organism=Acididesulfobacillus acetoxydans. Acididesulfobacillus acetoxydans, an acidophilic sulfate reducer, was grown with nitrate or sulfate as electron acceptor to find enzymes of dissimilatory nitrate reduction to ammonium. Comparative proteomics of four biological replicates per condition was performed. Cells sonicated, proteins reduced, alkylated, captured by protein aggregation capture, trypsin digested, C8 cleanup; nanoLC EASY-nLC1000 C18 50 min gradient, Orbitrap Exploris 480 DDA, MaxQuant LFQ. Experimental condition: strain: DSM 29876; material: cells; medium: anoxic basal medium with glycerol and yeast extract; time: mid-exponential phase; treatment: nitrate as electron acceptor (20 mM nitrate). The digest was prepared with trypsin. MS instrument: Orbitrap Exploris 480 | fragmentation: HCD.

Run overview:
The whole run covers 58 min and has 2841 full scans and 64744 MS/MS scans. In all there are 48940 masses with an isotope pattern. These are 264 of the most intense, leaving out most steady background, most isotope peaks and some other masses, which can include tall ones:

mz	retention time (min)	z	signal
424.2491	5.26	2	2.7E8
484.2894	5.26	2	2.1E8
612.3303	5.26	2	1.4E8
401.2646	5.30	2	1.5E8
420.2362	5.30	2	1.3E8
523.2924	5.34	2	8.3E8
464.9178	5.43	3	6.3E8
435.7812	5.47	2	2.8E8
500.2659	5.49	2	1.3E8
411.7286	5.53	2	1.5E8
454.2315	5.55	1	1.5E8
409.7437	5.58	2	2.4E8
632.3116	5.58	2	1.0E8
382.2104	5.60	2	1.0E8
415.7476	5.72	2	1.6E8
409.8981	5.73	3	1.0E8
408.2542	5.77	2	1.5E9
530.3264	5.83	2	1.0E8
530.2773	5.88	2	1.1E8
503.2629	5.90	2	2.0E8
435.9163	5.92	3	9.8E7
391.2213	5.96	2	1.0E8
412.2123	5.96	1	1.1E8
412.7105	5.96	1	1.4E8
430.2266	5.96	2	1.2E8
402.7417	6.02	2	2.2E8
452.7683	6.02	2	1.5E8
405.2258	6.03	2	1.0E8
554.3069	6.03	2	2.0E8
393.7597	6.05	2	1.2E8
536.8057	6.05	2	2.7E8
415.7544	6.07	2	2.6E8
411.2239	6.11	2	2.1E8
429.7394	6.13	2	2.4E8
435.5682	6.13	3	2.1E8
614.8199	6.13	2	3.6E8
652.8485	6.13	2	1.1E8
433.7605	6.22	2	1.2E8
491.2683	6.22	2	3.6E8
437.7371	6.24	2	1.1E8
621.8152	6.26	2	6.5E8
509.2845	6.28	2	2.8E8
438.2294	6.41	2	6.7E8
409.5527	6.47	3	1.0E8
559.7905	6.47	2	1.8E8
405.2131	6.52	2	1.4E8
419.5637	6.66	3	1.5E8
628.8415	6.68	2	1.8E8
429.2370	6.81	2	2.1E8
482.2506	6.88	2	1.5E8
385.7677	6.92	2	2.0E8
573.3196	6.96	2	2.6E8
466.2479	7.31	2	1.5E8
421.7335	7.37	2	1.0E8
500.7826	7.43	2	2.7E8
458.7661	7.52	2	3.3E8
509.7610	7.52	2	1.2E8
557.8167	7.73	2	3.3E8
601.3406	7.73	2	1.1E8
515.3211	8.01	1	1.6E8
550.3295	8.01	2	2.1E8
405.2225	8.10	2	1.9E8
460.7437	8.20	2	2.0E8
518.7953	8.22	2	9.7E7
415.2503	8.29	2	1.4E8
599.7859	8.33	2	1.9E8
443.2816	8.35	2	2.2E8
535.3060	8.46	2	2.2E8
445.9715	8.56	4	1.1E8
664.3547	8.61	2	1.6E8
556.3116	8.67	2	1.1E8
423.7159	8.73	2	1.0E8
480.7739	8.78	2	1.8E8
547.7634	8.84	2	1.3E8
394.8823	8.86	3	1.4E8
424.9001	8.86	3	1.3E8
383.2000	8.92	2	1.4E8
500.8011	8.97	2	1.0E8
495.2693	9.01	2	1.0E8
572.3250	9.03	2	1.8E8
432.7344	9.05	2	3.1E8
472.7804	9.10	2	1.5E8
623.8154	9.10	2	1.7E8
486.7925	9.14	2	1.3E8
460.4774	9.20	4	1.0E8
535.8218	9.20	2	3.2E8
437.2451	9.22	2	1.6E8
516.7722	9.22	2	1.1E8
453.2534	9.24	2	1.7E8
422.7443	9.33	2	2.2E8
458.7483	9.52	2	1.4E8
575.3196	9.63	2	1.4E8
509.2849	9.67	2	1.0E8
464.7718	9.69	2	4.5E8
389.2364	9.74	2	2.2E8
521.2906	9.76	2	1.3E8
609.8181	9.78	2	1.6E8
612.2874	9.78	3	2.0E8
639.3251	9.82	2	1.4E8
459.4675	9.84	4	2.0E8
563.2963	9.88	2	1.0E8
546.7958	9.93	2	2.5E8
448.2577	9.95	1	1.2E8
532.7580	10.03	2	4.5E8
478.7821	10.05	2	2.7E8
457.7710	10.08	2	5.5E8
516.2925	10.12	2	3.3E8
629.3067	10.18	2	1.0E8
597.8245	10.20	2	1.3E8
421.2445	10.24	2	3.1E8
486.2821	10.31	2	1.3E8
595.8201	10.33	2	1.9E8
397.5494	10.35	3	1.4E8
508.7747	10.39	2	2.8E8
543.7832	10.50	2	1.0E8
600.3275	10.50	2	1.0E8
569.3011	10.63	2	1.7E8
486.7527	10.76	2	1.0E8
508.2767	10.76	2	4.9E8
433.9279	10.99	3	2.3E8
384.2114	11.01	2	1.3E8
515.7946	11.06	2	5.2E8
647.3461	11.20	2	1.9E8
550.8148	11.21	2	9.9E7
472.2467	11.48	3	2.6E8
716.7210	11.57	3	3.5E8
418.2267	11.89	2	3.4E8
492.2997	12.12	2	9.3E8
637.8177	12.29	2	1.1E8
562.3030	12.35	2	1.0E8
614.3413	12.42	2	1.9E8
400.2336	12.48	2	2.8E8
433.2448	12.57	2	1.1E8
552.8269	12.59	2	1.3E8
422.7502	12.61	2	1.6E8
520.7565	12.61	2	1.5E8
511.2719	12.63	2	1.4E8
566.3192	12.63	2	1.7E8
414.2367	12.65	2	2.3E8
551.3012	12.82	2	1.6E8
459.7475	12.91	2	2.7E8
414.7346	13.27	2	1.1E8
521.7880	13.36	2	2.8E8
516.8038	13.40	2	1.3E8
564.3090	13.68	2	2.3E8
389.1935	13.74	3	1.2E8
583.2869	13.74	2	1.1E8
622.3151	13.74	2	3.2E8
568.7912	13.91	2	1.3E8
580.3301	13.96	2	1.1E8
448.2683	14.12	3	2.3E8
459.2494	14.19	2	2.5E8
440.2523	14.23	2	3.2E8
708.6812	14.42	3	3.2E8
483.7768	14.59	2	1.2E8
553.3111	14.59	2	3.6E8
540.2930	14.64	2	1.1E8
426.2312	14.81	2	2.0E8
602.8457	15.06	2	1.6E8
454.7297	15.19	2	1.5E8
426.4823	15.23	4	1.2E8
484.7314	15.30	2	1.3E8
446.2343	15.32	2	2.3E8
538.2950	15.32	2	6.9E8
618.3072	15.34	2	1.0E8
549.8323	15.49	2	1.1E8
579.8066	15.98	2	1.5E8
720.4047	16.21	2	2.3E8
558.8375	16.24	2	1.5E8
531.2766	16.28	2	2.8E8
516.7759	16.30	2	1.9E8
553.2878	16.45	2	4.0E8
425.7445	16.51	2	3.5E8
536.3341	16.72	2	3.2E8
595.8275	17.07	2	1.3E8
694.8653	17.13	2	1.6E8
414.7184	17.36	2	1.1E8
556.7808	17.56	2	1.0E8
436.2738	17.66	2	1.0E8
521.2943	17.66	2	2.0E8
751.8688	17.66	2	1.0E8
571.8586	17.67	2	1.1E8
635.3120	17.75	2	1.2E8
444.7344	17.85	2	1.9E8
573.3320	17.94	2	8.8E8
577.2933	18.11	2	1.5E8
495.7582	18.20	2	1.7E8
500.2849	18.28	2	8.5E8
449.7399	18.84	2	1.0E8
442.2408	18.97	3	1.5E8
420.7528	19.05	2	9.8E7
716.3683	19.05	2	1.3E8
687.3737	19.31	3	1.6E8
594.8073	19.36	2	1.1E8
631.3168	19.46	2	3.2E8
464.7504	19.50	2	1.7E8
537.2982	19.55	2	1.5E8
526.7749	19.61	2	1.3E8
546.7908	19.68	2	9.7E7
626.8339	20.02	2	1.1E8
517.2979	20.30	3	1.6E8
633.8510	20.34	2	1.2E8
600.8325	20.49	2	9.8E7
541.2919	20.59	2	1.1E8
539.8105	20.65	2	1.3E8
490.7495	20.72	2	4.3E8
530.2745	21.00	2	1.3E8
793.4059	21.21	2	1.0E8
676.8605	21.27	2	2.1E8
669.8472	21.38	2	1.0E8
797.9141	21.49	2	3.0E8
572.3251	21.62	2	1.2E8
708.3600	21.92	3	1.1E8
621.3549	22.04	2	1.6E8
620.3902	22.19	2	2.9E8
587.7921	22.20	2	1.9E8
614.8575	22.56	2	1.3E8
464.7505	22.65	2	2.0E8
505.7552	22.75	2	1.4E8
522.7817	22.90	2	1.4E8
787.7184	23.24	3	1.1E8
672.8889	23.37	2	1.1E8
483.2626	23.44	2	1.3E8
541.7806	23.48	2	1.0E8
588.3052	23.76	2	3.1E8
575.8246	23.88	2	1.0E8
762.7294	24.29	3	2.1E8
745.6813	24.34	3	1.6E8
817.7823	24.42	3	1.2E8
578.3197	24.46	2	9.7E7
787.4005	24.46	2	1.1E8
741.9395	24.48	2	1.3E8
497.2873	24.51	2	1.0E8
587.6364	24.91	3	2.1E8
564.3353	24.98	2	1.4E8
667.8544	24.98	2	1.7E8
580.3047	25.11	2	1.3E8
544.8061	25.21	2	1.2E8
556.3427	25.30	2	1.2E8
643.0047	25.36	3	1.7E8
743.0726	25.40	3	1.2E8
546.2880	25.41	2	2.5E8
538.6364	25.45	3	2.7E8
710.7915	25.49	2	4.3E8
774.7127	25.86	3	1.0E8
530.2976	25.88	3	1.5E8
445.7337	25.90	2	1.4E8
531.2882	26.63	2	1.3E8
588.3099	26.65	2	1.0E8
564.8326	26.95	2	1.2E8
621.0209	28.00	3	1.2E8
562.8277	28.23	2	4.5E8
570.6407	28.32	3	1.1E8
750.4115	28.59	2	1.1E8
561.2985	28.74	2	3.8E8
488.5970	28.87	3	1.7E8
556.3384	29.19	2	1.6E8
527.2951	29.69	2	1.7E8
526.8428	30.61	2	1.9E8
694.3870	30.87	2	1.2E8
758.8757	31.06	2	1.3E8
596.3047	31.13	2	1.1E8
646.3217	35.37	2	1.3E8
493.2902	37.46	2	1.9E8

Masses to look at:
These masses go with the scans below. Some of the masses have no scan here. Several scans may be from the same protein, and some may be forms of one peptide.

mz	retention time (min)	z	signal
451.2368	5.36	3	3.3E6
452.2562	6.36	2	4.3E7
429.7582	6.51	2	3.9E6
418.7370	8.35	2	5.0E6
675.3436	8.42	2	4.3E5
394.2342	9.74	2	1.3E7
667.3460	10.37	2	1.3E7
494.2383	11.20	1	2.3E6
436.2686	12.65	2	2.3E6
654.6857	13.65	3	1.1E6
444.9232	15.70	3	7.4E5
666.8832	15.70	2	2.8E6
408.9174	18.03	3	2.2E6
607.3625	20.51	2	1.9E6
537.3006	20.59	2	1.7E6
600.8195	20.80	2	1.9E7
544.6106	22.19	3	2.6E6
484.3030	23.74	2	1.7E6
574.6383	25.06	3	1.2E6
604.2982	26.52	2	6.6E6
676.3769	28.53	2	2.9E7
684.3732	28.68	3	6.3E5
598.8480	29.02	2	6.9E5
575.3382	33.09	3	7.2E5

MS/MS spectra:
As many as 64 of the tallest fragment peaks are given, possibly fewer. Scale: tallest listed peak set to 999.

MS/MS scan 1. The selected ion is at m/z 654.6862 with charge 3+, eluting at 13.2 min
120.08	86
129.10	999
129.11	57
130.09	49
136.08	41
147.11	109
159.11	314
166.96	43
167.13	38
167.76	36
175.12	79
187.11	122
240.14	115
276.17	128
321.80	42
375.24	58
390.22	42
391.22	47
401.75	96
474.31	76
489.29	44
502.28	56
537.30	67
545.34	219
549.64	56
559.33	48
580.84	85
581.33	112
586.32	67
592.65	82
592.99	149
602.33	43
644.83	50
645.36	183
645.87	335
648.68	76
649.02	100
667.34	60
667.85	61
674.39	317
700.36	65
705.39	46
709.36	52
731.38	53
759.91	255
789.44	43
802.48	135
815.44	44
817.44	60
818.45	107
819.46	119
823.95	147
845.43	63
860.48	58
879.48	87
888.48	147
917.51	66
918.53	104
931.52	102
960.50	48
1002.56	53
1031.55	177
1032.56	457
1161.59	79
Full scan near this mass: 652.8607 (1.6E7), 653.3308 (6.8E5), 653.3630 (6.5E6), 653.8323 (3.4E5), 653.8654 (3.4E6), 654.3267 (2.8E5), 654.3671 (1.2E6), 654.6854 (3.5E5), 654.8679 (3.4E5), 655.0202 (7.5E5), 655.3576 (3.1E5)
Sequences that fit:
1) SVEKGKMEAAEKEAVLSR	99%
Source protein: 3-hydroxybutyryl-CoA dehydrogenase (DEACI_1117, A0A8S0WMD1)
Ions assigned:
R immonium 129.11
a2 159.11
y1 175.12
b2 187.11
y3 375.24
y7²⁺ 401.75
y4 474.31
y10²⁺ 537.30
y5 545.34
y16³⁺ 592.65
y16³⁺ iso1 592.99
b12²⁺ 644.83
precursor-H2O³⁺ 648.68
precursor-NH3³⁺ 649.02
y12²⁺ 667.34
y6 674.39
b13-H2O²⁺ 700.36
b13²⁺ 709.36
y13²⁺ 731.38
y14²⁺ 759.91
y7 802.48
y15-NH3²⁺ 815.44
y15²⁺ 823.95
y16²⁺ 888.48
y8 931.52
b9 960.50
y9 1002.56

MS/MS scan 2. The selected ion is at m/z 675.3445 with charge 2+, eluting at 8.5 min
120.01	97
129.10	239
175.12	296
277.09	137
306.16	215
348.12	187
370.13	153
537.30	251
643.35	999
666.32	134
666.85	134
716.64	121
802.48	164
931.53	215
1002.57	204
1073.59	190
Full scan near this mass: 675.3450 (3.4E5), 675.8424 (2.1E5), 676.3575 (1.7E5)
Against scan 1, the neutral mass is about 612.36 Da lighter. Recurring here: that scan's y1, y7, y8, y9 and y10²⁺.
Sequences that fit:
1) M[Oxidation]EAAEKEAVLSR	90%
Source protein: 3-hydroxybutyryl-CoA dehydrogenase (DEACI_1117, A0A8S0WMD1)
Ions assigned:
y1 175.12
b2 277.09
b3 348.12
y10²⁺ 537.30
precursor-CH4SO²⁺ 643.35
y7 802.48
y8 931.53
y9 1002.57
y10 1073.59

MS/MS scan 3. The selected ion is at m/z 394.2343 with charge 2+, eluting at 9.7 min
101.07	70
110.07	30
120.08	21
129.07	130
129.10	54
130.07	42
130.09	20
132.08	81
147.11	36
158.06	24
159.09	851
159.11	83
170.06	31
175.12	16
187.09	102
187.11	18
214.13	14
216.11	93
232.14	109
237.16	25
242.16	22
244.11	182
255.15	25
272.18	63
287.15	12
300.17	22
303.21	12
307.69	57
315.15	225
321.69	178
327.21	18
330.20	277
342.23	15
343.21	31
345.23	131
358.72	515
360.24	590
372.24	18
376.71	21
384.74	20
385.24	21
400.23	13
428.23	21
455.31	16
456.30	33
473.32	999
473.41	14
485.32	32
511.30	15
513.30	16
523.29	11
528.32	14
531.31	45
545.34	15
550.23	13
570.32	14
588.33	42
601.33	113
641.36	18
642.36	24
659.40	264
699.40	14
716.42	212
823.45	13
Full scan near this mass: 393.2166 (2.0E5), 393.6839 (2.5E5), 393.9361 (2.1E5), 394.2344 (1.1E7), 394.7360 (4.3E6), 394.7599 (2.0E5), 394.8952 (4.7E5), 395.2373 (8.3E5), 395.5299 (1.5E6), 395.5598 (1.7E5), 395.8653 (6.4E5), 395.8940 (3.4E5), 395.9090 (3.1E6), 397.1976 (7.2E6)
Sequences that fit:
1) AGWLGRK	99%
Source protein: 3-hydroxybutyryl-CoA dehydrogenase (DEACI_1117, A0A8S0WMD1)
Ions assigned:
a2 101.07
b2 129.07
y1-H2O 129.10
y1-NH3 130.09
y1 147.11
W immonium 159.09
internal GR 214.13
internal GW-CO 216.11
y4²⁺ 237.16
internal GW 244.11
internal WL-CO 272.18
a3 287.15
internal WL 300.17
y2 303.21
b3 315.15
y5-NH3²⁺ 321.69
internal LGR 327.21
y5²⁺ 330.20
y3-H2O 342.23
y3-NH3 343.21
y6²⁺ 358.72
y3 360.24
a4 400.23
b4 428.23
y4-H2O 455.31
y4-NH3 456.30
y4 473.32
internal WLGR 513.30
y5 659.40
y6-NH3 699.40
y6 716.42

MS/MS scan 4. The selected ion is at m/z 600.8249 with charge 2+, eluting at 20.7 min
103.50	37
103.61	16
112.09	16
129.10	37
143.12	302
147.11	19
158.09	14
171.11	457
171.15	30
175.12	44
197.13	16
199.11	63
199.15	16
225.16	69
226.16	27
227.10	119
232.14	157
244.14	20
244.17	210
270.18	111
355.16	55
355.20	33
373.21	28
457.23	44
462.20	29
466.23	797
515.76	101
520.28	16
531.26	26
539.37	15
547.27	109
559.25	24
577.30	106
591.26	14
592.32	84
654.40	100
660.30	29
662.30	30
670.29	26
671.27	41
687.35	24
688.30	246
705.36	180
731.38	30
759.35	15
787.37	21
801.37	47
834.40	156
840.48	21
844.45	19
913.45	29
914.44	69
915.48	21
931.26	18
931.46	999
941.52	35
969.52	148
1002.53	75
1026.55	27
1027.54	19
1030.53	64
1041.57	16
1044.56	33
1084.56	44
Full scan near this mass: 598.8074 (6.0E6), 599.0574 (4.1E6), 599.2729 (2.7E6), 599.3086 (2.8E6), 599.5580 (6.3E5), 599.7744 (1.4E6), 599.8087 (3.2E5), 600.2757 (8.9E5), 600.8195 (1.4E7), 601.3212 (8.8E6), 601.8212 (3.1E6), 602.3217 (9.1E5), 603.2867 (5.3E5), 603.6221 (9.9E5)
Sequences that fit:
1) GIVPEQGFEPK	90%
Source protein: Methionine synthase vitamin-B12 independent (DEACI_0215, A0A8S0VYC9)
Ions assigned:
y1-H2O 129.10
a2 143.12
y1 147.11
b2 171.11
internal VP 197.13
internal PE-CO 199.11
y2-H2O 226.16
internal PE 227.10
y2 244.17
b3 270.18
internal PEQ 355.16
y3 373.21
y8-H2O²⁺ 457.23
internal EQGF 462.20
y8²⁺ 466.23
y9²⁺ 515.76
y4 520.28
internal PEQGF 559.25
y5 577.30
y6-H2O 687.35
internal PEQGFE 688.30
y6 705.36
y7 834.40
y8-H2O 913.45
y8 931.46
y9 1030.53

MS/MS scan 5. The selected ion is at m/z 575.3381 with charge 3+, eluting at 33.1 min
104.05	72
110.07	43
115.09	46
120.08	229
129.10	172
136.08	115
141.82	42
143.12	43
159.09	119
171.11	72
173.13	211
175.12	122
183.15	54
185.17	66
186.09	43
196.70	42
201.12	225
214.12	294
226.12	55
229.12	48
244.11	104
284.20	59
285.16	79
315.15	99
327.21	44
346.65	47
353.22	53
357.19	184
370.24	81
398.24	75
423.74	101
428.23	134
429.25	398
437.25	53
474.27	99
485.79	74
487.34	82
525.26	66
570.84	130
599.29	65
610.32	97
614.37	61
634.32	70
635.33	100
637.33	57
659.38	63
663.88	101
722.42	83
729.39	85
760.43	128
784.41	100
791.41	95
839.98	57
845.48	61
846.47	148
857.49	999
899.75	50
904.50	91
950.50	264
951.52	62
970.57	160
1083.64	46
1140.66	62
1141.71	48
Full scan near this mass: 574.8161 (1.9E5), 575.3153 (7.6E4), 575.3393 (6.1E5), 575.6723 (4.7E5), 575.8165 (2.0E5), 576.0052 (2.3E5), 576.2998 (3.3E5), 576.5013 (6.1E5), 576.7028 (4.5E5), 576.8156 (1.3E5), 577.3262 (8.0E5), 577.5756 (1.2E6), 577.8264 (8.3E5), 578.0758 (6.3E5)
Sequences that fit:
1) GGVLAWGIIPTGDALRK	99%
Source protein: Methionine synthase vitamin-B12 independent (DEACI_0215, A0A8S0VYC9)
Ions assigned:
y1-H2O 129.10
W immonium 159.09
b3 214.12
internal VLA 284.20
internal AWG 315.15
b4 327.21
internal WGI 357.19
a5 370.24
b5 398.24
internal LAWG 428.23
y8²⁺ 429.25
y9²⁺ 485.79
y4 487.34
y11²⁺ 570.84
y6 659.38
y12²⁺ 663.88
y7 760.43
y8 857.49
y9 970.57
y10 1083.64
y11 1140.66

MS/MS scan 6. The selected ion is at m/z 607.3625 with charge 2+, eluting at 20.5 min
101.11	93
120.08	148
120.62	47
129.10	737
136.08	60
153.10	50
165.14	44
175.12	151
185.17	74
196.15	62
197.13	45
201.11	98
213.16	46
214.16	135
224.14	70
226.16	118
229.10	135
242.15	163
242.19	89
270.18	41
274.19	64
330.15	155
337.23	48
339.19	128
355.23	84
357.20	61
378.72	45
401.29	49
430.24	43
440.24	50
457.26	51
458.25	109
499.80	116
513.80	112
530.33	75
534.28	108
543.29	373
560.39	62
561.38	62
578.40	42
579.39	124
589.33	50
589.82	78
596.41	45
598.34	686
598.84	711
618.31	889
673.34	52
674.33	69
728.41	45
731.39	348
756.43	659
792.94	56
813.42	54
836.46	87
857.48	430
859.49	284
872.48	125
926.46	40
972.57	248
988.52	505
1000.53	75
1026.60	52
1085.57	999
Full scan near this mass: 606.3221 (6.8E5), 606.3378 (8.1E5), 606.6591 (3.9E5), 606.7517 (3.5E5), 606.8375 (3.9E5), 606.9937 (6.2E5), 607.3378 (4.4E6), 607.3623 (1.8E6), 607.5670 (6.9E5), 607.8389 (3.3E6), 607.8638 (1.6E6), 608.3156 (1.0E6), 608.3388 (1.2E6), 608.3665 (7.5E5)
Sequences that fit:
1) QLLKLPGGTMR	99%
Source protein: Lon protease (lon, A0A8S0WDQ5)
Ions assigned:
K immonium 101.11
y1 175.12
a2 214.16
b2-H2O 224.14
b2 242.15
b3-H2O 337.23
b3 355.23
y7-H2O²⁺ 357.20
b5-H2O 578.40
b5-NH3 579.39
b5 596.41
y6 618.31
y7 731.39
y8 859.49
y9 972.57
Probably co-isolated: KPMTPEELLR (2+), giving b2 226.16, y3 401.29, b4 458.25, y4 530.33, y6 756.43, y7 857.48, b8 926.46, y8 988.52, y9 1085.57

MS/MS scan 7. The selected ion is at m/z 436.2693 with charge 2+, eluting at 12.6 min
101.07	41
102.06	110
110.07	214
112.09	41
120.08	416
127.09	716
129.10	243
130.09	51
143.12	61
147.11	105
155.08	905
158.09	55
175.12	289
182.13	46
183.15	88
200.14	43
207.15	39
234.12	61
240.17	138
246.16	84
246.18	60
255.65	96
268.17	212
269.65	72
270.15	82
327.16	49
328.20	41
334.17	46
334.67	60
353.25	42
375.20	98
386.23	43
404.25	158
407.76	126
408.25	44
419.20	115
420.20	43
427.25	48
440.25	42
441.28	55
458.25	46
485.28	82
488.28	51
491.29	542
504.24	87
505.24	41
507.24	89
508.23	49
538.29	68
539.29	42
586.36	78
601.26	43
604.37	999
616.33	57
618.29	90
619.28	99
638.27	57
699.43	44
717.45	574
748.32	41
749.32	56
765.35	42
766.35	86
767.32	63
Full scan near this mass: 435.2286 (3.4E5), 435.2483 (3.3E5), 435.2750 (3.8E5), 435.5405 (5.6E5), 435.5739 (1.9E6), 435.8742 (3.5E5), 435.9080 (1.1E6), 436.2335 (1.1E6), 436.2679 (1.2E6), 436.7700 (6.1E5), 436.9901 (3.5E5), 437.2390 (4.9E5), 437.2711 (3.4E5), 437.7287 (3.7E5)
Sequences that fit:
1) GPILSGTVK	99%
Source protein: Iron-sulfur cluster carrier protein (DEACI_2121, A0A8S0WNR6)
Ions assigned:
a2 127.09
y1-H2O 129.10
y1-NH3 130.09
y1 147.11
b2 155.08
a3 240.17
y2 246.18
b3 268.17
y4 404.25
y8²⁺ 407.76
y5 491.29
y6-H2O 586.36
y6 604.37
y7 717.45
Probably co-isolated: AKQIVFNEEAR (3+), giving y1 175.12, b2 200.14, y2 246.16, b3 328.20, y3 375.20, y4 504.24, y5 618.29

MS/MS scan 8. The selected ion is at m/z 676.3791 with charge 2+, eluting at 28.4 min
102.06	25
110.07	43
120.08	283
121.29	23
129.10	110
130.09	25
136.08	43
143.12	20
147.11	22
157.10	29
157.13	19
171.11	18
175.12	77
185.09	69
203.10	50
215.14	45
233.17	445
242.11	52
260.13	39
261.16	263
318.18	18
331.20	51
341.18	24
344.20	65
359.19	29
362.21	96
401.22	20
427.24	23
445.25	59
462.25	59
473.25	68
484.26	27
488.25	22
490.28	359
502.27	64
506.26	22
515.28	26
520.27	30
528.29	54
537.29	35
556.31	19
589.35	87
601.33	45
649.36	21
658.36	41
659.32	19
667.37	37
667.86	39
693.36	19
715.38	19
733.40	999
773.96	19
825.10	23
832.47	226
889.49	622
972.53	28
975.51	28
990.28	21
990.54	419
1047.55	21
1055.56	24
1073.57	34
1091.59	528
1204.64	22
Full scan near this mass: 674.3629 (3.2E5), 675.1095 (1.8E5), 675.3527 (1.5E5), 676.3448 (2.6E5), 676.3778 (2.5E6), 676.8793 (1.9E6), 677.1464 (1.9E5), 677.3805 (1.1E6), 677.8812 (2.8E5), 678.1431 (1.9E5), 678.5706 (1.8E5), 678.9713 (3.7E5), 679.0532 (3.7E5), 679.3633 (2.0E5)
Sequences that fit:
1) FLTTGVGSVPFAR	99%
Source protein: Methionine synthase vitamin-B12 independent (DEACI_0215, A0A8S0VYC9)
Ions assigned:
F immonium 120.08
internal GV-CO 129.10
internal GV 157.10
internal TT-H2O 185.09
internal TT 203.10
internal LT 215.14
a2 233.17
internal TTG-H2O 242.11
internal TTG 260.13
b2 261.16
internal GSVP 341.18
b3-H2O 344.20
internal TTGV 359.19
b3 362.21
y9²⁺ 445.25
y4-NH3 473.25
y4 490.28
b5-H2O 502.27
b5 520.27
y11-H2O²⁺ 537.29
y5 589.35
b6-H2O 601.33
b7-H2O 658.36
precursor-H2O²⁺ 667.37
precursor-NH3²⁺ 667.86
y7 733.40
y8 832.47
y9 889.49
y10-H2O 972.53
y10 990.54
y11-H2O 1073.57
y11 1091.59

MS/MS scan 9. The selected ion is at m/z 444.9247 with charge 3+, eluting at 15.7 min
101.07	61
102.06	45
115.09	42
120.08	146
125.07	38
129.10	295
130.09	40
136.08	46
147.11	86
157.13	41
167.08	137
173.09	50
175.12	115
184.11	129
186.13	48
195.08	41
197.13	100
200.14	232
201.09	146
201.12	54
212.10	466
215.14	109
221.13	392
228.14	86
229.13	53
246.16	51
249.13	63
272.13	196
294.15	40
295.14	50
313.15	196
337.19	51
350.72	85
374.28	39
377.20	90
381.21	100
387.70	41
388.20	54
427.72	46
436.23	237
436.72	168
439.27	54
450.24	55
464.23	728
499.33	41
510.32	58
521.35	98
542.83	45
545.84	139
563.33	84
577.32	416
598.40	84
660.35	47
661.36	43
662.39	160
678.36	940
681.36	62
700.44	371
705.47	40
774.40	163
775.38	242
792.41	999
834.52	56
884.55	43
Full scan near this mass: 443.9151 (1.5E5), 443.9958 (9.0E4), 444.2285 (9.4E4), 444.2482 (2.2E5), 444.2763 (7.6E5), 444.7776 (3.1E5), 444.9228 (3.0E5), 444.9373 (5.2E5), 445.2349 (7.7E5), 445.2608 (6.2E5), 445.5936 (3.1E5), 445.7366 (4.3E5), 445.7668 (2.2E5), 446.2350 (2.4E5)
Sequences that fit:
1) TFAEALPGKVATK	90%
Source protein: HD/PDEase domain protein (DEACI_2523, A0A8S0VXF6)
Ions assigned:
E immonium 102.06
F immonium 120.08
y1-H2O 129.10
y1-NH3 130.09
y1 147.11
y4-NH3²⁺ 201.12
a2 221.13
b2 249.13
y7²⁺ 350.72
y11²⁺ 542.83
y7 700.44
y9 884.55
Probably co-isolated: ELAGKEALFKVK (3+), giving y3 374.28, y4 521.35, y6 705.47, y7 834.52

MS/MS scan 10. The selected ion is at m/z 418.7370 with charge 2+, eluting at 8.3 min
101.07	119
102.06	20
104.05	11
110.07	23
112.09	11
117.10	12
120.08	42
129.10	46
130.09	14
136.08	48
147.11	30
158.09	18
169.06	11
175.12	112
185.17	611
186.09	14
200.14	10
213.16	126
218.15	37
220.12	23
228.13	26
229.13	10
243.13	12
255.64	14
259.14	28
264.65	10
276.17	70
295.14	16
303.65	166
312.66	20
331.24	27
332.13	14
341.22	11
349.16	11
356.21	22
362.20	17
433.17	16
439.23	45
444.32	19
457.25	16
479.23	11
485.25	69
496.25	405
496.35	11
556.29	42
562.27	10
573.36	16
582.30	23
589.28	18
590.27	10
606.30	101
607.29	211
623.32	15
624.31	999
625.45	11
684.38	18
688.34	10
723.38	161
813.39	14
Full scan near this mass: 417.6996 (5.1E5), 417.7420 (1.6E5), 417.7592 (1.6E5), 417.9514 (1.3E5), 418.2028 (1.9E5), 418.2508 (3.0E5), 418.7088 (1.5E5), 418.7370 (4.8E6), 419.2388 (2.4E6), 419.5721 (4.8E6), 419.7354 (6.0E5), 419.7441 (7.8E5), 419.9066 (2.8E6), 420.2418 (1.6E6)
Sequences that fit:
1) LVQGYTR	99%
Source protein: Lon protease (lon, A0A8S0WDQ5)
Ions assigned:
Q immonium 101.07
R-NH3 immonium 112.09
Y immonium 136.08
y1-NH3 158.09
y1 175.12
a2 185.17
internal QG 186.09
internal VQ-CO 200.14
b2 213.16
internal VQ 228.13
y2-NH3 259.14
y2 276.17
y5-H2O²⁺ 303.65
y5²⁺ 312.66
b3 341.22
y6²⁺ 362.20
y3 439.23
y4-NH3 479.23
y4 496.25
y5-H2O 606.30
y5-NH3 607.29
y5 624.31
y6 723.38
Probably co-isolated: ARQEAQEIIAK (3+), giving y1 147.11, y2 218.15, y3 331.24, b3 356.21, y4 444.32, b4 485.25, b5 556.29, y5 573.36, b7 813.39

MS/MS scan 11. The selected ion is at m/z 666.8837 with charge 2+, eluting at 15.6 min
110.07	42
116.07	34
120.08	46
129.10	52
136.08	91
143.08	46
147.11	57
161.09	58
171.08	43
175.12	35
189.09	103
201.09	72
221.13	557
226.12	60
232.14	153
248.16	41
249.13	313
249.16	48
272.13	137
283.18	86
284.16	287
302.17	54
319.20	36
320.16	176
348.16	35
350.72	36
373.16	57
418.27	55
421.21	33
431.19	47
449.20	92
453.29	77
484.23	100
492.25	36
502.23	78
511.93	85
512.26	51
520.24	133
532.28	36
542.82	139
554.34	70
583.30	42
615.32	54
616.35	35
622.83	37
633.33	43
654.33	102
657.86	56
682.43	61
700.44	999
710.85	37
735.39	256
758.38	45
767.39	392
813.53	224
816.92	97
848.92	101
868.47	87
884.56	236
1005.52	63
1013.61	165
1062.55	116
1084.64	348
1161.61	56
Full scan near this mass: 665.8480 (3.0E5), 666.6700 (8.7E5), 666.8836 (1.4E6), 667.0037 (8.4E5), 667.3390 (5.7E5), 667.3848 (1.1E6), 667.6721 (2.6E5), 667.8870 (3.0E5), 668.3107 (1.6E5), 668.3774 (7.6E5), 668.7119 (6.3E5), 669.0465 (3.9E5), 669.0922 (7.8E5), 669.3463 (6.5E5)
The same neutral mass as scan 9, in a different charge state and at about the same time. Shared peaks include scan 9's b2, y1, y7, y7²⁺, y9 and y11²⁺.
Sequences that fit:
1) TFAEALPGKVATK	99%
Source protein: HD/PDEase domain protein (DEACI_2523, A0A8S0VXF6)
Ions assigned:
F immonium 120.08
y1-H2O 129.10
y1 147.11
internal AE 201.09
a2 221.13
y2 248.16
b2 249.13
internal AEA 272.13
internal PGK 283.18
y3-NH3 302.17
y3 319.20
b3 320.16
internal FAE 348.16
y7²⁺ 350.72
y4 418.27
a4 421.21
b4-H2O 431.19
b4 449.20
internal PGKVA 453.29
a5 492.25
b5-H2O 502.23
b5 520.24
y11²⁺ 542.82
internal PGKVAT 554.34
b6-H2O 615.32
b6 633.33
y7-H2O 682.43
y7 700.44
y8 813.53
y9 884.56
y10 1013.61
y11 1084.64
Probably co-isolated: STIYPQM[Oxidation]VGHTIAVHDGR (3+), giving y1 175.12, b2 189.09, y2 232.14, y4 484.23, y5 583.30, y8 868.47, y9 1005.52, y10 1062.55, y11 1161.61

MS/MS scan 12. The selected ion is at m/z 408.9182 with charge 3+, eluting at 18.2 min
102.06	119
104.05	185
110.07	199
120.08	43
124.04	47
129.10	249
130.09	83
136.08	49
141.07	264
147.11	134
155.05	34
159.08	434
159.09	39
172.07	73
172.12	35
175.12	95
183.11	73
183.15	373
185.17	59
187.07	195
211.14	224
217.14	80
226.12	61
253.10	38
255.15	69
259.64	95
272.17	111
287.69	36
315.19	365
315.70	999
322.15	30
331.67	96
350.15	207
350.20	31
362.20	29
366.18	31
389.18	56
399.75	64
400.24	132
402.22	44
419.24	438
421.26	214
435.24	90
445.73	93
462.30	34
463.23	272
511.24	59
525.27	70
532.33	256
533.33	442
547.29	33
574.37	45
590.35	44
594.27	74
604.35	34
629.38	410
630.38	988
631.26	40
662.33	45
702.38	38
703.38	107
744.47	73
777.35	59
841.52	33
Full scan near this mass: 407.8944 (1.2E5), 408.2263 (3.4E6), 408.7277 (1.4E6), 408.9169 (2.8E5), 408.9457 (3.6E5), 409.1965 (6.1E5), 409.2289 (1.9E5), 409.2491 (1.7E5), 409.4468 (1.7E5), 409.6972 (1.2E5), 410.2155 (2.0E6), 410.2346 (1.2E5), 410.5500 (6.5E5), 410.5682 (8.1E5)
Sequences that fit:
1) GNVLPIGGLKEK	90%
Source protein: Lon protease (lon, A0A8S0WDQ5)
Ions assigned:
E immonium 102.06
y1-H2O 129.10
y1-NH3 130.09
y1 147.11
b2-NH3 155.05
b2 172.07
y5²⁺ 287.69
y8²⁺ 421.26
y7 744.47
y8 841.52

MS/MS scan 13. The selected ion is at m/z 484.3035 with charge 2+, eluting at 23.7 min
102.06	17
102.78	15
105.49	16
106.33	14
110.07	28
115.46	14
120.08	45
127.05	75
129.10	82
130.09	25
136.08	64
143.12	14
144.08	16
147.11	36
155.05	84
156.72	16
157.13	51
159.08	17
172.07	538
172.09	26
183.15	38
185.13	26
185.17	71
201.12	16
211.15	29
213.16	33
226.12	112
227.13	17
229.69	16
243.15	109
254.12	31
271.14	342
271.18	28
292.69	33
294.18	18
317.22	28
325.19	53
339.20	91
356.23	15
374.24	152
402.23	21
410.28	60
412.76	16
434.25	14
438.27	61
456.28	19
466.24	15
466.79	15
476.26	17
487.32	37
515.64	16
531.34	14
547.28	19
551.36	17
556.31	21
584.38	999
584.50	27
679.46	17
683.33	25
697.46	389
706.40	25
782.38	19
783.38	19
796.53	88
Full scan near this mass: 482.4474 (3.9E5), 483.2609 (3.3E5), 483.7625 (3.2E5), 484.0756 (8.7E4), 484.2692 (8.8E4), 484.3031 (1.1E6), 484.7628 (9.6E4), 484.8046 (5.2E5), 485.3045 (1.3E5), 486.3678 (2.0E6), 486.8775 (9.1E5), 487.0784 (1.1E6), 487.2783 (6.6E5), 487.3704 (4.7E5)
Compared with scan 12, the neutral mass is about 257.14 Da lighter. Shared peaks include that scan's b2 and y1. Moved by the same mass, divided by the ion's charge: scan 12's y7 to 487.32 (y5 here), y8 to 584.38 (y6 here), y8²⁺ to 292.69 (y6²⁺ here).
Sequences that fit:
1) GNVLPIGGLK	99%
Source protein: Lon protease (lon, A0A8S0WDQ5)
Ions assigned:
y1-H2O 129.10
y1-NH3 130.09
a2 144.08
y1 147.11
b2-NH3 155.05
b2 172.07
internal LP-CO 183.15
internal VL-CO 185.17
internal LP 211.15
internal VL 213.16
a3 243.15
b3-NH3 254.12
b3 271.14
y6²⁺ 292.69
y3 317.22
internal PIGG 325.19
y4-H2O 356.23
y4 374.24
internal PIGGL 438.27
y5 487.32
y6 584.38
y7 697.46
y8 796.53

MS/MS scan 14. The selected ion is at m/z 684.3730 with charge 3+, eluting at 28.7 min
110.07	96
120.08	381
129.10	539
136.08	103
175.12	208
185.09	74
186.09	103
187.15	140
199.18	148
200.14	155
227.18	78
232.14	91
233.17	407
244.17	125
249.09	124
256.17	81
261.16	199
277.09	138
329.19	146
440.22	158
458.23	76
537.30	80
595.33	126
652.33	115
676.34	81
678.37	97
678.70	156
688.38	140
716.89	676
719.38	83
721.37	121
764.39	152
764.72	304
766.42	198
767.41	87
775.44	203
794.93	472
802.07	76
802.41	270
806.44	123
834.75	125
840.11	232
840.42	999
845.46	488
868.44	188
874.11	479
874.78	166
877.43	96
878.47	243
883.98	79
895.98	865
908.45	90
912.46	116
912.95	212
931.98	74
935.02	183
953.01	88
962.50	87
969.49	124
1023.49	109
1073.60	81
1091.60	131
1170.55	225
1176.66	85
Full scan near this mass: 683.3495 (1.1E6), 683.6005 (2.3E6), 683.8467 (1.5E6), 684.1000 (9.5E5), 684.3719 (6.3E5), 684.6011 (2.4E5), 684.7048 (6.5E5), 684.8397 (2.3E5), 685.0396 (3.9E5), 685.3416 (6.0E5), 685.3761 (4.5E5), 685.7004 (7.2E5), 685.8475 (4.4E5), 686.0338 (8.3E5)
Sequences that fit:
1) FLTTGVGSVPFARTEEALR	90%
Source protein: Methionine synthase vitamin-B12 independent (DEACI_0215, A0A8S0VYC9)
Ions assigned:
F immonium 120.08
y1 175.12
a2 233.17
b2 261.16
y10²⁺ 595.33
precursor-H2O³⁺ 678.37
precursor-NH3³⁺ 678.70
y12²⁺ 688.38
y13²⁺ 716.89
y14²⁺ 766.42
y15²⁺ 794.93
y16²⁺ 845.46
y17²⁺ 895.98

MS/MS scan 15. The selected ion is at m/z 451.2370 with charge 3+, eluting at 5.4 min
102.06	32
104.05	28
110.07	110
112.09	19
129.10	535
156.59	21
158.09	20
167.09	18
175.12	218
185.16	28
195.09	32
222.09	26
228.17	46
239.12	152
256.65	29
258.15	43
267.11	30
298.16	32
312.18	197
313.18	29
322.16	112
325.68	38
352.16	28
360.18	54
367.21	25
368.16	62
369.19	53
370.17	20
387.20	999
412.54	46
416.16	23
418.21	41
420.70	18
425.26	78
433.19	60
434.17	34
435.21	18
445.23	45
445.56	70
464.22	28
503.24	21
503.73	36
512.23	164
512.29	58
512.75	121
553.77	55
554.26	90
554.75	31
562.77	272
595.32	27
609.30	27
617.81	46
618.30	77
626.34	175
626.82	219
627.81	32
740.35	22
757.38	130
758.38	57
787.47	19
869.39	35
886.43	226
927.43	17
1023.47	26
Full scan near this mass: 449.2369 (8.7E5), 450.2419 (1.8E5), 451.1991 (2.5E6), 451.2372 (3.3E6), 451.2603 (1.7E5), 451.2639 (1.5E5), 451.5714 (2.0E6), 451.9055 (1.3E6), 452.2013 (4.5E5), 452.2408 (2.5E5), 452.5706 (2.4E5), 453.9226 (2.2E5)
Sequences that fit:
1) VKTHEMNSIHR	99%
Source protein: Iron-sulfur cluster carrier protein (DEACI_2121, A0A8S0WNR6)
Ions assigned:
E immonium 102.06
M immonium 104.05
H immonium 110.07
R-NH3 immonium 112.09
y2²⁺ 156.59
y1-NH3 158.09
y1 175.12
b2 228.17
internal TH 239.12
y4²⁺ 256.65
internal HE 267.11
b5²⁺ 298.16
y2 312.18
internal KTH 367.21
internal THE 368.16
y10³⁺ 418.21
b7²⁺ 420.70
y3 425.26
y7-NH3²⁺ 435.21
precursor-H2O³⁺ 445.23
precursor-NH3³⁺ 445.56
b8²⁺ 464.22
y8-H2O²⁺ 503.24
y8-NH3²⁺ 503.73
y4 512.29
y9-H2O²⁺ 553.77
y9-NH3²⁺ 554.26
y9²⁺ 562.77
b5 595.32
y10-H2O²⁺ 617.81
y10-NH3²⁺ 618.30
y5 626.34
y10²⁺ 626.82
y6-NH3 740.35
y6 757.38
y7-NH3 869.39
y7 886.43
b8 927.43
y8 1023.47

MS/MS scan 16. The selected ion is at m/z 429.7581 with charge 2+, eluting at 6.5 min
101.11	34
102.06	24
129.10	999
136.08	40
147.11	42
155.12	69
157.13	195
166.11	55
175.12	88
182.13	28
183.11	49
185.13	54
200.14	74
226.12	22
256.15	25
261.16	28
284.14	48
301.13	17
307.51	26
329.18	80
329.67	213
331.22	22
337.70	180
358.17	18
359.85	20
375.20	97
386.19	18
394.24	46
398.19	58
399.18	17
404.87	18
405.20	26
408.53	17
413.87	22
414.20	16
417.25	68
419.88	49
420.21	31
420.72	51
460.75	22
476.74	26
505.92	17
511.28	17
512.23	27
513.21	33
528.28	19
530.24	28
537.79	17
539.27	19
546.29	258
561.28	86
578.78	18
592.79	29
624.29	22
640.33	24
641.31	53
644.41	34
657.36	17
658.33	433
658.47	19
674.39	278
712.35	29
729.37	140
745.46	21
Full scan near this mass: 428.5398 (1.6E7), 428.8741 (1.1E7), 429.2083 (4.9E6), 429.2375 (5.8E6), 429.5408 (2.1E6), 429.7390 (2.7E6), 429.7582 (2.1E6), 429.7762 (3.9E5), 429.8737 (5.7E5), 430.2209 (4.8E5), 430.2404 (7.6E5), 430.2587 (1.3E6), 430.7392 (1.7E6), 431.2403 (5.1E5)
Sequences that fit:
1) ALKEIER	98%
Source protein: Lon protease (lon, A0A8S0WDQ5)
Ions assigned:
K immonium 101.11
E immonium 102.06
a2 157.13
y1 175.12
b2 185.13
y5-NH3²⁺ 329.18
y5²⁺ 337.70
y6²⁺ 394.24
y3 417.25
y4-H2O 528.28
y4 546.29
y5-NH3 657.36
y5 674.39
Probably co-isolated: KAPWNNK (2+), giving y1 147.11, b2 200.14, y2 261.16, y3 375.20, y4 561.28, y5 658.33, y6 729.37

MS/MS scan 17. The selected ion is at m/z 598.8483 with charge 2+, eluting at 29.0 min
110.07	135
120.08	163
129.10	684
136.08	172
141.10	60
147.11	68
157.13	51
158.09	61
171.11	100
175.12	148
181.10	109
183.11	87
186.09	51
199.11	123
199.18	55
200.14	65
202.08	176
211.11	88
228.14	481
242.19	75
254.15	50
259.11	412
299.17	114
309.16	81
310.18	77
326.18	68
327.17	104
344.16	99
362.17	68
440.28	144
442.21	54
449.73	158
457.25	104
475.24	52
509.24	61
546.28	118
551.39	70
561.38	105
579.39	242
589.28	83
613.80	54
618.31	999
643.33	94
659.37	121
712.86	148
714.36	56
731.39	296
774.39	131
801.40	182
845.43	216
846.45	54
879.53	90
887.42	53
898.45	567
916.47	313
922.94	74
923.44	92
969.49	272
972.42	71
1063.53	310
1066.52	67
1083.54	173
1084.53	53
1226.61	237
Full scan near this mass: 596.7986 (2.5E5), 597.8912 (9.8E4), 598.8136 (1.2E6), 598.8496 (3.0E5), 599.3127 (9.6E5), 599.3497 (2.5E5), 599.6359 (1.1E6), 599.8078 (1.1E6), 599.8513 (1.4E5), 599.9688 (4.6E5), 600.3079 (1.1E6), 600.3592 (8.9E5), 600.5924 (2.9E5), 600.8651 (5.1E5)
Against scan 6, the neutral mass is about 17.03 Da lighter. Shared peaks include scan 6's y1, y6 and y7. Moved by the same mass: that scan's b5 to 579.39.
Sequences that fit:
1) [Gln->pyro-Glu]-QLLKLPGGTMR	90%
Source protein: Lon protease (lon, A0A8S0WDQ5)
Ions assigned:
y1-NH3 158.09
y1 175.12
a5 551.39
b5-H2O 561.38
b5 579.39
y6 618.31
y7-NH3 714.36
y7 731.39
Probably co-isolated: SNGIPTYFAADIAYHR (3+), giving b2 202.08, b3 259.11, y3 475.24, y4 546.28, y5 659.37, y6 774.39, y7 845.43, y8 916.47, y9 1063.53

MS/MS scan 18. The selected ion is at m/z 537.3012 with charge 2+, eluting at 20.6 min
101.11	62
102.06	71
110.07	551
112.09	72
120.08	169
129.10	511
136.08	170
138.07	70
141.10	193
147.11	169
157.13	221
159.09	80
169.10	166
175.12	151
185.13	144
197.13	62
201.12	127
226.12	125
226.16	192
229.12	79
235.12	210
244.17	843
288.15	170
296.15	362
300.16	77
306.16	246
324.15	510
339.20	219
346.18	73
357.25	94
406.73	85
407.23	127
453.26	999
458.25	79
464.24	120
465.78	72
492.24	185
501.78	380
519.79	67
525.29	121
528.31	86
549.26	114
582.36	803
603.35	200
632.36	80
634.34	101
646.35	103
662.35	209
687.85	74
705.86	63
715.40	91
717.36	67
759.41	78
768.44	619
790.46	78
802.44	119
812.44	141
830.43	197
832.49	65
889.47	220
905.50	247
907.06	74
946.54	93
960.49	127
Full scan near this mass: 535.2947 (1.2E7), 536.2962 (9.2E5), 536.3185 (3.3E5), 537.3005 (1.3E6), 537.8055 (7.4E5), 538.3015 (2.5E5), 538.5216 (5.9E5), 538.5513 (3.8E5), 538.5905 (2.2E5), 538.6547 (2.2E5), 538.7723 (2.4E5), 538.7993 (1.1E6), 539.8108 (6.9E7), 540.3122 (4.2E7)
Sequences that fit:
1) APHWPQLPK	99%
Source protein: Methionine synthase vitamin-B12 independent (DEACI_0215, A0A8S0VYC9)
Ions assigned:
K immonium 101.11
H immonium 110.07
y1-H2O 129.10
a2 141.10
y1 147.11
W immonium 159.09
b2 169.10
internal PQ 226.12
y2-H2O 226.16
internal PH 235.12
y2 244.17
b3-H2O 288.15
internal HW-CO 296.15
b3 306.16
internal HW 324.15
internal PQL 339.20
y3 357.25
y7²⁺ 453.26
a4 464.24
b4 492.24
y8²⁺ 501.78
internal WPQL 525.29
internal HWPQ 549.26
y5 582.36
b6 717.36
y6 768.44
a7 802.44
b7 830.43
y7 905.50

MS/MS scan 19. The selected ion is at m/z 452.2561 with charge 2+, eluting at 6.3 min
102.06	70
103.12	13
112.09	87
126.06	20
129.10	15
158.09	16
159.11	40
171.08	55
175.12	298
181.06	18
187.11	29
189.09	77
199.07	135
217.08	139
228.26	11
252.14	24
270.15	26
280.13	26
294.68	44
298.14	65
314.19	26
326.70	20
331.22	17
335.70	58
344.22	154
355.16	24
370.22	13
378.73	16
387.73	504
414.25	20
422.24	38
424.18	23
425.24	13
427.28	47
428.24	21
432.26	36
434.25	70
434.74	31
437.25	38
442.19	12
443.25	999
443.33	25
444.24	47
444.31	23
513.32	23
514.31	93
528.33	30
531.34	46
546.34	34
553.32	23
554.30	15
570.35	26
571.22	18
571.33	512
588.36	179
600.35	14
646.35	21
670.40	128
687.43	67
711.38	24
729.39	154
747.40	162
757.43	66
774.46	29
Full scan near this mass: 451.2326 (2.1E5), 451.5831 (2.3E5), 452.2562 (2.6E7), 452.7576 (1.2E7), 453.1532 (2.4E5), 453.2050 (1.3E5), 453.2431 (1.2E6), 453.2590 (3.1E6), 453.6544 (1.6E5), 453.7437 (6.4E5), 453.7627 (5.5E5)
Sequences that fit:
1) ESVGSLRR	99%
Source protein: Methionine synthase vitamin-B12 independent (DEACI_0215, A0A8S0VYC9)
Ions assigned:
a1 102.06
R-NH3 immonium 112.09
y1-NH3 158.09
internal SV-CO 159.11
y1 175.12
internal SV 187.11
a2 189.09
b2-H2O 199.07
b2 217.08
y5²⁺ 294.68
b3-H2O 298.14
y2-NH3 314.19
y2 331.22
y6-NH3²⁺ 335.70
y6²⁺ 344.22
b4-H2O 355.16
y7-H2O²⁺ 378.73
y7²⁺ 387.73
internal GSLR 414.25
y3-NH3 427.28
b5-H2O 442.19
precursor-H2O²⁺ 443.25
y4-NH3 514.31
y4 531.34
y5-H2O 570.35
y5-NH3 571.33
y5 588.36
y6-NH3 670.40
y6 687.43
b7-H2O 711.38
b7 729.39
y7-NH3 757.43
y7 774.46

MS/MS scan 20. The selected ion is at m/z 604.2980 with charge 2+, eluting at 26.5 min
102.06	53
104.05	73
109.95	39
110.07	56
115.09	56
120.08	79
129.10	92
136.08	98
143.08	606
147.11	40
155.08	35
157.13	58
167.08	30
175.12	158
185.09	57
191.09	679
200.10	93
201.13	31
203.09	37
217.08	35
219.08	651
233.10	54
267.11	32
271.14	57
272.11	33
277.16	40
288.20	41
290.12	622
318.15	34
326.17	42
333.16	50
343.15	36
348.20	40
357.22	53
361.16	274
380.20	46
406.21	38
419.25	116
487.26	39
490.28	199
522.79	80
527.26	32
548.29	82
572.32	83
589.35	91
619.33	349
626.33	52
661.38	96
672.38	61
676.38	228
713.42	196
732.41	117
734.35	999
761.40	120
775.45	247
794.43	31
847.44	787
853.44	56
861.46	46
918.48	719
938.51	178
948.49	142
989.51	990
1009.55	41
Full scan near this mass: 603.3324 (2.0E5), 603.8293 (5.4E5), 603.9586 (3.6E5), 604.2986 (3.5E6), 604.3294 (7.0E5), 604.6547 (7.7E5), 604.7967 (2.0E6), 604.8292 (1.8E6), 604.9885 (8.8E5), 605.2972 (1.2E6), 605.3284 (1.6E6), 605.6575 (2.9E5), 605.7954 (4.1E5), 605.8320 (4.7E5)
Sequences that fit:
1) SMAAIDEAMLR	99%
Source protein: Lon protease (lon, A0A8S0WDQ5)
Ions assigned:
E immonium 102.06
M immonium 104.05
internal AA-CO 115.09
internal AA 143.08
y1 175.12
a2 191.09
internal MA 203.09
b2 219.08
b3-H2O 272.11
y2 288.20
b3 290.12
a4 333.16
b4-H2O 343.15
b4 361.16
y3 419.25
y4 490.28
y5 619.33
y6 734.35
y7 847.44
y8 918.48
y9 989.51
Probably co-isolated: AGAAYVSPFLGR (2+), giving b3 200.10, b4 271.14, y5 589.35, y6 676.38, y7 775.45, y8 938.51, y9 1009.55

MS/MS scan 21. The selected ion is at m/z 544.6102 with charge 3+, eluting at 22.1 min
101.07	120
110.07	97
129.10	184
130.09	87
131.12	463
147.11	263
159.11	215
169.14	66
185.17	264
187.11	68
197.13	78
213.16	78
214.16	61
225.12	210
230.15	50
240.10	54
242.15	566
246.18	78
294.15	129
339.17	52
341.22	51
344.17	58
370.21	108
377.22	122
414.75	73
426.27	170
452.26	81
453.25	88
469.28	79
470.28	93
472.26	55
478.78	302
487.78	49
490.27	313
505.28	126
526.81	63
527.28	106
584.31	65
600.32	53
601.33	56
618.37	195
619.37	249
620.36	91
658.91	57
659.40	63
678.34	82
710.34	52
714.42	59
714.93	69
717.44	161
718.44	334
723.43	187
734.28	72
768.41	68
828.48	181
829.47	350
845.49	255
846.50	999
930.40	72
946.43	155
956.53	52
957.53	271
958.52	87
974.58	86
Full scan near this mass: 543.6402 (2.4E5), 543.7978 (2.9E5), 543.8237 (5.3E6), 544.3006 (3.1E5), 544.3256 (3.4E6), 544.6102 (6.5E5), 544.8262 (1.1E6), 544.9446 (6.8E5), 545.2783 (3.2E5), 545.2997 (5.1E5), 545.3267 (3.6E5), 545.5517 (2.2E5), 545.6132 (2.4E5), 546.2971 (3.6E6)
Sequences that fit:
1) VIGMHFM[Oxidation]NPVPVM[Oxidation]K	55%
2) VIGM[Oxidation]HFMNPVPVM[Oxidation]K	35%
Source protein: 3-hydroxybutyryl-CoA dehydrogenase (DEACI_1117, A0A8S0WMD1)
Ions assigned under the best match:
H immonium 110.07
y1-H2O 129.10
y1-NH3 130.09
y1 147.11
a2 185.17
b2 213.16
y2-CH4SO 230.15
y2 294.15
y4-CH4SO 426.27
y4-H2O 472.26
y4 490.27
y12-CH4SO²⁺ 678.34
y12²⁺ 710.34
b8 946.43
Probably co-isolated: LQQVLQMVK (2+), giving b2 242.15, y2 246.18, b3 370.21, y3 377.22, b4 469.28, y4 505.28, y5 618.37, y6 717.44, y7 845.49

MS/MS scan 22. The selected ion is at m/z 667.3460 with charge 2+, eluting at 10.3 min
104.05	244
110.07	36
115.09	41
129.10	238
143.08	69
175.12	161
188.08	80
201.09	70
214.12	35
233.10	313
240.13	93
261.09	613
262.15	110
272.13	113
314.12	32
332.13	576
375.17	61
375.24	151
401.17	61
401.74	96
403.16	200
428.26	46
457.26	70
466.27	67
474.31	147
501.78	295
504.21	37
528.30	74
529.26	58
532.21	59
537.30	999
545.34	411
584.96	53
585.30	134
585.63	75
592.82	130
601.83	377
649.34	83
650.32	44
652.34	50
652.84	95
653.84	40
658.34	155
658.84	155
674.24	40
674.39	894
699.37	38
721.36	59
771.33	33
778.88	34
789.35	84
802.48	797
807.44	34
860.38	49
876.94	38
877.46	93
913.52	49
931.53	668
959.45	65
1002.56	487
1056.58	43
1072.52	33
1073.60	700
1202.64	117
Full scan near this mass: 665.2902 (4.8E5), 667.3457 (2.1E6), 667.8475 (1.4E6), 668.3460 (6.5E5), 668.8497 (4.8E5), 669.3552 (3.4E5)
Against scan 2, the neutral mass is about 16.00 Da lighter. The peaks in common include scan 2's y1, y7, y8, y9, y10 and y10²⁺. Shifted by that mass: that scan's b2 to 261.09, b3 to 332.13.
Sequences that fit:
1) MEAAEKEAVLSR	99%
Source protein: 3-hydroxybutyryl-CoA dehydrogenase (DEACI_1117, A0A8S0WMD1)
Ions assigned:
M immonium 104.05
internal AA-CO 115.09
internal AA 143.08
y1 175.12
internal EA 201.09
a2 233.10
b2 261.09
y2 262.15
internal EAA 272.13
b3-H2O 314.12
b3 332.13
a4 375.17
y3 375.24
internal EAAE 401.17
y7²⁺ 401.74
b4 403.16
y8-H2O²⁺ 457.26
y8²⁺ 466.27
y4 474.31
y9²⁺ 501.78
a5 504.21
y10-H2O²⁺ 528.30
b5 532.21
y10²⁺ 537.30
y5 545.34
y11-H2O²⁺ 592.82
y11²⁺ 601.83
precursor-H2O²⁺ 658.34
precursor-NH3²⁺ 658.84
y6 674.39
b7-H2O 771.33
b7 789.35
y7 802.48
b8 860.38
y8-H2O 913.52
y8 931.53
b9 959.45
y9 1002.56
y10-NH3 1056.58
y10 1073.60
y11 1202.64

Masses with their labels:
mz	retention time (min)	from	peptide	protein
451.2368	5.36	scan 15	VKTHEMNSIHR	Iron-sulfur cluster carrier protein (A0A8S0WNR6)
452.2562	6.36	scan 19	ESVGSLRR	Methionine synthase vitamin-B12 independent (A0A8S0VYC9)
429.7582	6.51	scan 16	ALKEIER	lon
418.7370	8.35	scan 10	LVQGYTR	lon
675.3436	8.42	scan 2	M[Oxidation]EAAEKEAVLSR	3-hydroxybutyryl-CoA dehydrogenase (A0A8S0WMD1)
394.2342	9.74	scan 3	AGWLGRK	3-hydroxybutyryl-CoA dehydrogenase (A0A8S0WMD1)
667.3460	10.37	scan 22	MEAAEKEAVLSR	3-hydroxybutyryl-CoA dehydrogenase (A0A8S0WMD1)
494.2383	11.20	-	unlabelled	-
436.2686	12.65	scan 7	GPILSGTVK	Iron-sulfur cluster carrier protein (A0A8S0WNR6)
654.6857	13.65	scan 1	SVEKGKMEAAEKEAVLSR	3-hydroxybutyryl-CoA dehydrogenase (A0A8S0WMD1)
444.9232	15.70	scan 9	TFAEALPGKVATK	HD/PDEase domain protein (A0A8S0VXF6)
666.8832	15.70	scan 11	TFAEALPGKVATK	HD/PDEase domain protein (A0A8S0VXF6)
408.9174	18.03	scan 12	GNVLPIGGLKEK	lon
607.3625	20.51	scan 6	QLLKLPGGTMR	lon
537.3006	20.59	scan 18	APHWPQLPK	Methionine synthase vitamin-B12 independent (A0A8S0VYC9)
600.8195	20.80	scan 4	GIVPEQGFEPK	Methionine synthase vitamin-B12 independent (A0A8S0VYC9)
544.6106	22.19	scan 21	VIGMHFM[Oxidation]NPVPVM[Oxidation]K (site uncertain)	3-hydroxybutyryl-CoA dehydrogenase (A0A8S0WMD1)
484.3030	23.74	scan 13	GNVLPIGGLK	lon
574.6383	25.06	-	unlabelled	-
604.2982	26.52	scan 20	SMAAIDEAMLR	lon
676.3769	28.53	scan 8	FLTTGVGSVPFAR	Methionine synthase vitamin-B12 independent (A0A8S0VYC9)
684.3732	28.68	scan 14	FLTTGVGSVPFARTEEALR	Methionine synthase vitamin-B12 independent (A0A8S0VYC9)
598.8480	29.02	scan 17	[Gln->pyro-Glu]-QLLKLPGGTMR	lon
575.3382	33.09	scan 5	GGVLAWGIIPTGDALRK	Methionine synthase vitamin-B12 independent (A0A8S0VYC9)

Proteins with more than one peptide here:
- Scans 1, 2, 3, 21 and 22: 4 peptides of 3-hydroxybutyryl-CoA dehydrogenase (DEACI_1117, A0A8S0WMD1). These scans cover residues 51-68, 134-147 and 265-271 of its 279 residues.
- Scans 4, 5, 8, 14, 18 and 19: 6 peptides of Methionine synthase vitamin-B12 independent (DEACI_0215, A0A8S0VYC9). These scans cover residues 7-17, 26-44, 53-61 and 293-317 of its 371 residues.
- Scans 6, 10, 12, 13, 16, 17 and 20: 6 peptides of Lon protease (lon, A0A8S0WDQ5). These scans cover residues 32-42, 75-85, 268-274, 529-535 and 708-719 of its 804 residues.
- Scans 7 and 15: 2 peptides of Iron-sulfur cluster carrier protein (DEACI_2121, A0A8S0WNR6). These scans cover residues 12-22 and 111-119 of its 268 residues.